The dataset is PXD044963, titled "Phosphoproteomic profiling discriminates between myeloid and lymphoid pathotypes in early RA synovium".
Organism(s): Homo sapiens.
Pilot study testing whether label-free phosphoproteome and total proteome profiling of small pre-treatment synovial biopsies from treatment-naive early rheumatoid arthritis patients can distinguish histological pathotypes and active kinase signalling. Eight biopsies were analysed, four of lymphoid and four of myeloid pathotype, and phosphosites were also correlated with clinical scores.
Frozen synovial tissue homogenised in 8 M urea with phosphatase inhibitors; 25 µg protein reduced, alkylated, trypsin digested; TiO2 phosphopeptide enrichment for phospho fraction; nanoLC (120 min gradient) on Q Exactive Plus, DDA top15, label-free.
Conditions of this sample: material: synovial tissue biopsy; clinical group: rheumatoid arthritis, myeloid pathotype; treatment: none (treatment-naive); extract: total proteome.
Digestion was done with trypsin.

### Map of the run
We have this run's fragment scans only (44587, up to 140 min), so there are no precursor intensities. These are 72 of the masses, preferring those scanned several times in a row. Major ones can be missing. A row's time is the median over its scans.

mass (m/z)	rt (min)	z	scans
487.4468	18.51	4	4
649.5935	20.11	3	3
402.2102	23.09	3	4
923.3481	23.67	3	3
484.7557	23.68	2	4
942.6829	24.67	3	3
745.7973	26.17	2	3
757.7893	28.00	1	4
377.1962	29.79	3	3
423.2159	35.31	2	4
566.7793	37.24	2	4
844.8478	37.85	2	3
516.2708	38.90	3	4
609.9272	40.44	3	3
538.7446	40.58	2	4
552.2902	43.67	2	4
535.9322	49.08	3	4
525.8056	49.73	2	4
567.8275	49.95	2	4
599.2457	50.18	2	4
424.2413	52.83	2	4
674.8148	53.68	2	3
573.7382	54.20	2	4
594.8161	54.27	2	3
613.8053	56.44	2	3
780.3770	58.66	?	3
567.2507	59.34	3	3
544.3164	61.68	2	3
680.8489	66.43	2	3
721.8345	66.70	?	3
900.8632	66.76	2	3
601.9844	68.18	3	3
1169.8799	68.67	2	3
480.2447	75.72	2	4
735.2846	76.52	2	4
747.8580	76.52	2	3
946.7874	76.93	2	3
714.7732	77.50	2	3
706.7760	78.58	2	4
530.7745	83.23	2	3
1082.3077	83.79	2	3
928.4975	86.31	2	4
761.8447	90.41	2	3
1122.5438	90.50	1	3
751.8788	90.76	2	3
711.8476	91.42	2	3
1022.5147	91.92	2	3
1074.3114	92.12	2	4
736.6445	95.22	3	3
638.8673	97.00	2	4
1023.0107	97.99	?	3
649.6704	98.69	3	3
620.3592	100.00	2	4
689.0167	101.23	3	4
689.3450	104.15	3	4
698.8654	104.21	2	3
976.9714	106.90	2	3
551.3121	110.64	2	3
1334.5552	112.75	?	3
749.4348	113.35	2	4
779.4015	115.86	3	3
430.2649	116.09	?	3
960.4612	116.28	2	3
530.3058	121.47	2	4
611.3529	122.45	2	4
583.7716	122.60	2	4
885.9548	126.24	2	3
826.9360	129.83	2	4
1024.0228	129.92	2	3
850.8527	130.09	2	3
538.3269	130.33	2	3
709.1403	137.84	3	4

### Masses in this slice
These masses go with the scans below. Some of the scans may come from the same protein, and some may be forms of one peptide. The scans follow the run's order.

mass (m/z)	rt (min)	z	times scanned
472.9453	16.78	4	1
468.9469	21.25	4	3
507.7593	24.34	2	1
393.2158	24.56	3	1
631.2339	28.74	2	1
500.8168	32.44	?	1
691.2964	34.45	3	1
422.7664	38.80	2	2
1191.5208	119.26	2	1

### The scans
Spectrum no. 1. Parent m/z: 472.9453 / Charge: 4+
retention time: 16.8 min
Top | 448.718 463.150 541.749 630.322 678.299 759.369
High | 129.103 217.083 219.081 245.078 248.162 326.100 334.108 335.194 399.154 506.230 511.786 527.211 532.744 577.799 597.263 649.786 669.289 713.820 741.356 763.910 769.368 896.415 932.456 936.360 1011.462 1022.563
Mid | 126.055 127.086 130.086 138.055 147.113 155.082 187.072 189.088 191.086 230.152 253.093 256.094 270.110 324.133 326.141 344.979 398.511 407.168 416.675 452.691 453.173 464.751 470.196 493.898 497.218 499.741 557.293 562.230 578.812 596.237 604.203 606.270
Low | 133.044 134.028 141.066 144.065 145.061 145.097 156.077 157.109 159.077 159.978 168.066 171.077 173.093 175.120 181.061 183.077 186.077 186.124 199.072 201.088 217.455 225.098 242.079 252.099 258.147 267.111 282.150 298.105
Identified fragments: y13++ (678.299), y7 (759.369), y10++ (541.749), y6 (630.322), b4 (463.150), y8++ (448.718), y11-H2O++ (597.263), y12++ (649.786), y9++ (506.230), y14++ (713.820), y7-H2O (741.356), y9 (1011.462), y10-H2O++ (532.744), b4-CH4SO (399.154), y3 (335.194), internal SE (217.083), y1-H2O (129.103), b6-CH4SO (527.211), b3 (334.108), y2 (248.162), internal DE (245.078), y13-H2O++ (669.289), b2 (219.081), y11++ (606.270), a2 (191.086), y1 (147.113), b3-CH4SO (270.110), internal EADH (453.173), y1-NH3 (130.086), internal ST (189.088), internal AD (187.072), internal ADH (324.133), b2-CH4SO (155.082), internal DH (253.093), y2-H2O (230.152), internal HE (267.111), internal SE-H2O (199.072), internal HS (225.098), internal GT (159.077), internal EA-CO (173.093), internal EA (201.088), internal GS (145.061), internal ST-H2O (171.077), internal EA-H2O (183.077), internal GT-H2O (141.066)
Best hit: M(ox)ADEAGSEADHEGTHSTK
Confidence: very strong
Source protein: Fibrinogen alpha chain (FGA, P02671)

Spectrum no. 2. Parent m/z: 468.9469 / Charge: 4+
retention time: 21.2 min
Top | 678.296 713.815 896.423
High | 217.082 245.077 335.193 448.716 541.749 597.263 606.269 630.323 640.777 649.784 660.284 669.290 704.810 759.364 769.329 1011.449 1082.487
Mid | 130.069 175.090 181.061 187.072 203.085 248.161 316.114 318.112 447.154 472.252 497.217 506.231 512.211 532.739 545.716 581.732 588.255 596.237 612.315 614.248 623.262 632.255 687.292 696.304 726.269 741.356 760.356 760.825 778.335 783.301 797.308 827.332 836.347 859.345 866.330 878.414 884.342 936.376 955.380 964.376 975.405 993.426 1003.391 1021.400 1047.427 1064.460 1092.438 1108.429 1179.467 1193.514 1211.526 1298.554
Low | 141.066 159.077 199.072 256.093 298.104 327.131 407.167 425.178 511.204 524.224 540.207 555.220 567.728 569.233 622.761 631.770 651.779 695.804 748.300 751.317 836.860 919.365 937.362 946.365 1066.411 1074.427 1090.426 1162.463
Compared with scan 1, the neutral mass is about 15.99 Da lighter. Shared peaks include scan 1's y8++, y9, y9++, y10++, y11++, y12++, y13++ and y14++. Shifted by that mass: that scan's b2 to 203.085, b3 to 318.112, b4 to 447.154.
Identified fragments: y13++ (678.296), y14++ (713.815), y8 (896.423), y7 (759.364), y13-H2O++ (669.290), y9 (1011.449), y6 (630.323), y10 (1082.487), y12++ (649.784), y10++ (541.749), y14-H2O++ (704.810), y11-H2O++ (597.263), y11++ (606.269), y15-H2O++ (769.329), y8++ (448.716), internal SE (217.082), internal DE (245.077), y12-H2O++ (640.777), y3 (335.193), y7-H2O (741.356), y9++ (506.231), y10-H2O++ (532.739), a2 (175.090), internal ADE (316.114), y4 (472.252), y15++ (778.335), y8-H2O (878.414), b4 (447.154), b3 (318.112), y11 (1211.526), internal AD (187.072), y2 (248.161), y16-NH3++ (827.332), b2 (203.085), y6-H2O (612.315), y12 (1298.554), y11-H2O (1193.514), internal ADE-H2O (298.104), internal SE-H2O (199.072), internal HEGT (425.178), internal GT-H2O (141.066), internal GT (159.077)
Best hit: MADEAGSEADHEGTHSTK
Confidence: very strong
Source protein: Fibrinogen alpha chain (FGA, P02671)

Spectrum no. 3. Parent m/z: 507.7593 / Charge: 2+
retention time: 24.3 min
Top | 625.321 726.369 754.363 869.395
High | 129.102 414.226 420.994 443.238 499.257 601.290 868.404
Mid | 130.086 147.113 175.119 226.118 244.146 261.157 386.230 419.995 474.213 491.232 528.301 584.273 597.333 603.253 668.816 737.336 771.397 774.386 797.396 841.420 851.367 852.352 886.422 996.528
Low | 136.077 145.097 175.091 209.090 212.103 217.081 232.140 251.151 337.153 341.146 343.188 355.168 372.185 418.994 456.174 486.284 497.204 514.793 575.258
Identified fragments: b6 (754.363), a6 (726.369), b5 (625.321), b7 (868.404), b3 (414.226), y5 (601.290), y1-H2O (129.102), a3 (386.230), y2 (261.157), y1 (147.113), b6-NH3 (737.336), y5-NH3 (584.273), y1-NH3 (130.086), b2 (343.188), y3-H2O (372.185), internal PNE (341.146), internal PN (212.103)
Best hit: RWAPNENK
Confidence: very strong
Source protein: Actin-related protein 2/3 complex subunit 1B (ARPC1B, O15143)

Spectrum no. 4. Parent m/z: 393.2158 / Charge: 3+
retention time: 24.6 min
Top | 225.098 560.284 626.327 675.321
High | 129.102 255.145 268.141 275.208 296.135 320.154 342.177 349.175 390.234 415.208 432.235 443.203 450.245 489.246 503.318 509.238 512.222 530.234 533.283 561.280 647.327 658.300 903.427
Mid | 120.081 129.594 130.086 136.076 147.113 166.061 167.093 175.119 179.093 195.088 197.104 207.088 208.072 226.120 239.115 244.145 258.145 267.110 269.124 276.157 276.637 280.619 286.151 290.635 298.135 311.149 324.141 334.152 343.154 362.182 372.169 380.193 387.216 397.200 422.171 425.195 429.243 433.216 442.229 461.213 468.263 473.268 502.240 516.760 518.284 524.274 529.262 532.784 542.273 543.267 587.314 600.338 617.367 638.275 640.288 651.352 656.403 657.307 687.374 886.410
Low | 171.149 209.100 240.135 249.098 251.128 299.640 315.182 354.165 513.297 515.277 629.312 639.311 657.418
Identified fragments: b5 (675.321), internal RFQ (432.235), b3-H2O (415.208), b4 (561.280), y3 (390.234), a5 (647.327), y1-H2O (129.102), b5-NH3 (658.300), y4 (503.318), b2-H2O (268.141), y2 (275.208), b7 (903.427), a4 (533.283), b2 (286.151), y5 (617.367), y5-NH3 (600.338), b4-H2O (543.267), y1 (147.113), b2-NH3 (269.124), b3 (433.216), y1-NH3 (130.086), b7-NH3 (886.410), precursor-H2O+++ (387.216), immonium F (120.081), b5-H2O (657.307), y2-NH3++ (129.594)
Best hit: ERFQNLDKK
Confidence: very strong
Source protein: Actin-related protein 2/3 complex subunit 1B (ARPC1B, O15143)

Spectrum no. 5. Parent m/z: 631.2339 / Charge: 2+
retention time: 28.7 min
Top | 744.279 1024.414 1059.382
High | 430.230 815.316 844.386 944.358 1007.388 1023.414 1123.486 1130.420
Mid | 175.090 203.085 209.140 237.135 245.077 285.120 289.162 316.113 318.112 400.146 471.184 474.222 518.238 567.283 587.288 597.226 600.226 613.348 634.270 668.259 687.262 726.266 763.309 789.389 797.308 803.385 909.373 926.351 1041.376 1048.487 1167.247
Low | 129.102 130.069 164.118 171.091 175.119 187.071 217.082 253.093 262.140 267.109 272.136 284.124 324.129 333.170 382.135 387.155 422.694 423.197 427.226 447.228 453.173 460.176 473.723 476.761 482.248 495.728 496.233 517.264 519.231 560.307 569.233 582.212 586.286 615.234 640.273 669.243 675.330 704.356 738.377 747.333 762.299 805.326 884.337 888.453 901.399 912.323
Relative to scan 2, this peptide measures about 611.31 Da lighter. Shared peaks include that scan's b2 and b3. Moved by the same mass: that scan's y8 to 285.120 (y2 here), y9 to 400.146 (y3 here), y10 to 471.184 (y4 here), y11 to 600.226 (y5 here), y12 to 687.262 (y6 here).
Identified fragments: y7 (744.279), y10 (1059.382), y8 (815.316), y11 (1130.420), y9 (944.358), y2 (285.120), y6 (687.262), y9-H2O (926.351), y7-H2O (726.266), y4 (471.184), y10-H2O (1041.376), y8-H2O (797.308), b3 (318.112), y5 (600.226), y3 (400.146), a2 (175.090), internal ADE (316.113), internal DE (245.077), b2 (203.085), y4-H2O (453.173), internal SE (217.082), internal DH (253.093), y6-H2O (669.243), y5-H2O (582.212), y3-H2O (382.135), y2-H2O (267.109), internal AD (187.071), internal ADH (324.129)
Best hit: MADEAGSEADHE
Confidence: very strong
Source protein: Fibrinogen alpha chain (FGA, P02671)

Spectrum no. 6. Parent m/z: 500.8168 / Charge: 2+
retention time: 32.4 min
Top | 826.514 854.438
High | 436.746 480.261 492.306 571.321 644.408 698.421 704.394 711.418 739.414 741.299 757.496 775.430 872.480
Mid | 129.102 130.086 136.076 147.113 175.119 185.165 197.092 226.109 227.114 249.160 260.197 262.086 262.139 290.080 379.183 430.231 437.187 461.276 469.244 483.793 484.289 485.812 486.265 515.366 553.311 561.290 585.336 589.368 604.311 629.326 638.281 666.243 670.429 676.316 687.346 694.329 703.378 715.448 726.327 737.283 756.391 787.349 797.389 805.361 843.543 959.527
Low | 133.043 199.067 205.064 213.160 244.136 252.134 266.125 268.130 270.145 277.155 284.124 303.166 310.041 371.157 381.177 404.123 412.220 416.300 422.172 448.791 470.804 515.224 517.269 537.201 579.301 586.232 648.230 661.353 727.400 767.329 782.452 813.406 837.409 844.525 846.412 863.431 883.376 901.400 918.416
Identified fragments: b7 (826.514), y6 (757.496), precursor-NH3++ (492.306), b6 (698.421), y5 (644.408), y1 (175.119), y4 (515.366), b5 (585.336), b4 (486.265), b2-NH3 (227.114), a6 (670.429), b4-NH3 (469.244), y7-NH3++ (448.791), y3 (416.300), b2 (244.136)
Best hit: SRIEVLKR
Confidence: very strong
Source protein: Fibrinogen alpha chain (FGA, P02671)

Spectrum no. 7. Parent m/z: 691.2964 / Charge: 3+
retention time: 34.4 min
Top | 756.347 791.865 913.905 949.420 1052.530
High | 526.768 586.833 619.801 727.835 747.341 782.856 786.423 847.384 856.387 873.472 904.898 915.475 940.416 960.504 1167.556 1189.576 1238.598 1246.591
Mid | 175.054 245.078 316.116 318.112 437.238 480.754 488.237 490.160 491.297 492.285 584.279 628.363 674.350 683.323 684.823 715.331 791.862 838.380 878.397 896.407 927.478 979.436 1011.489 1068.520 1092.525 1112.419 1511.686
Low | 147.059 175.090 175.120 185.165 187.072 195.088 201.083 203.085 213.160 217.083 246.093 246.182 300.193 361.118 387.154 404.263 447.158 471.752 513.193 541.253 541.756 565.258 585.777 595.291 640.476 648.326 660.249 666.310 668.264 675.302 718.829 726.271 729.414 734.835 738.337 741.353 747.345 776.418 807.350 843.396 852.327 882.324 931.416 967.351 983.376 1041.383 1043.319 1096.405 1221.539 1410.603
Identified fragments: y15++ (791.865), y14++ (756.347), y18++ (949.420), y17++ (913.905), y9 (1052.530), y7 (786.423), y16++ (856.387), y8 (915.475), y10 (1167.556), y16-H2O++ (847.384), y18-H2O++ (940.416), y14-H2O++ (747.341), y11 (1238.598), y17-H2O++ (904.898), y13++ (727.835), y9++ (526.768), y15-H2O++ (782.856), y11++ (619.801), y14 (1511.686), b1 (175.054), y5 (628.363), y10++ (584.279), y4 (491.297), internal ADE (316.116), internal DE (245.078), b4 (490.160), b3 (361.118), y13-H2O++ (718.829), a1 (147.059), y1 (175.120), b2 (246.093), y3 (404.263), internal AD (187.072), internal SE (217.083), internal ADEA (387.154)
Best hit: (carb)-MADEAGSEADHEGTHSTKR
Confidence: strong
Source protein: Fibrinogen alpha chain (FGA, P02671)

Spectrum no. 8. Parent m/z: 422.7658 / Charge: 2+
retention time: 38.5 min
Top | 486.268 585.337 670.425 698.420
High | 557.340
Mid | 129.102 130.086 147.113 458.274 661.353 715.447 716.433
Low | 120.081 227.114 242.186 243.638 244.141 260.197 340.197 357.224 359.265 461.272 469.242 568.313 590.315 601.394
Relative to scan 6, the neutral mass is about 156.10 Da lighter. Recurring here: scan 6's b2, b4, b5 and b6. Moved by the same mass: that scan's y3 to 260.197 (y2 here), y4 to 359.265 (y3 here), y6 to 601.394 (y5 here).
Identified fragments: b5 (585.337), b4 (486.268), b6 (698.420), a6 (670.425), a5 (557.340), y1-H2O (129.102), y1 (147.113), a4 (458.274), y1-NH3 (130.086), y2 (260.197), b4-NH3 (469.242), b5-NH3 (568.313), y5 (601.394), b2-NH3 (227.114), b2 (244.141), b3 (357.224), y3 (359.265), y2-H2O (242.186), b3-NH3 (340.197), b4++ (243.638)
Best hit: SRIEVLK
Confidence: very strong
Source protein: Fibrinogen alpha chain (FGA, P02671)

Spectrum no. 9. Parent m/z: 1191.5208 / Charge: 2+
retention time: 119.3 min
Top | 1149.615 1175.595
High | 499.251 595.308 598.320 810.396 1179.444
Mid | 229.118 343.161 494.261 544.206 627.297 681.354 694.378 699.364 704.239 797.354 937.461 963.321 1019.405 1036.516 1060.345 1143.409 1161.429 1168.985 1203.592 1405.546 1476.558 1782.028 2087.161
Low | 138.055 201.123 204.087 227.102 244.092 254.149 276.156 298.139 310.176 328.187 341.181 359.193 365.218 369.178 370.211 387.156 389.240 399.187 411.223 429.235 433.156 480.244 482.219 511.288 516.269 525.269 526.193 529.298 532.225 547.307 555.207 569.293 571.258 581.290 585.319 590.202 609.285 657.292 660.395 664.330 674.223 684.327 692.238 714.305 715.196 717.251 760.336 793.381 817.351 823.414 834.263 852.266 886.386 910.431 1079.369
Identified fragments: b11 (1179.444), b11-H2O (1161.429), b14 (1476.558), b13 (1405.546), b10 (1019.405), b2 (229.118), y12 (1203.592), b6-H2O (627.297), a2 (201.123), b4-H2O (411.223), b9-H2O (886.386), b3 (328.187), b8 (817.351), b4 (429.235), y3 (276.156), y4 (389.240), b7 (760.336), y7 (660.395), b3-H2O (310.176), y6 (547.307), b5 (516.269), y6-H2O (529.298)
Best hit: EVVTSEDGSDC(cam)PEAMDLGTLSGI
Confidence: very strong
Source protein: Fibrinogen alpha chain (FGA, P02671)

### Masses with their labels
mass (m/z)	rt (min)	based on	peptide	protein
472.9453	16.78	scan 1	M(ox)ADEAGSEADHEGTHSTK	FGA
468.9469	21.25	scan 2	MADEAGSEADHEGTHSTK	FGA
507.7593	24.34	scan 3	RWAPNENK	ARPC1B
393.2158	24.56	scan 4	ERFQNLDKK	ARPC1B
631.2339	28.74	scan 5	MADEAGSEADHE	FGA
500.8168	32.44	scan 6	SRIEVLKR	FGA
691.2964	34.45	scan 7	(carb)-MADEAGSEADHEGTHSTKR	FGA
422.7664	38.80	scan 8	SRIEVLK	FGA
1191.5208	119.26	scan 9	EVVTSEDGSDC(cam)PEAMDLGTLSGI	FGA

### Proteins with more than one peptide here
- Scans 1, 2, 5, 6, 7, 8 and 9: 6 peptides of Fibrinogen alpha chain (FGA, P02671). These scans cover residues 136-143, 481-503 and 603-621 of its 866 residues.
- Scans 3 and 4: 2 peptides of Actin-related protein 2/3 complex subunit 1B (ARPC1B, O15143). These scans cover residues 103-110 and 300-308 of its 372 residues.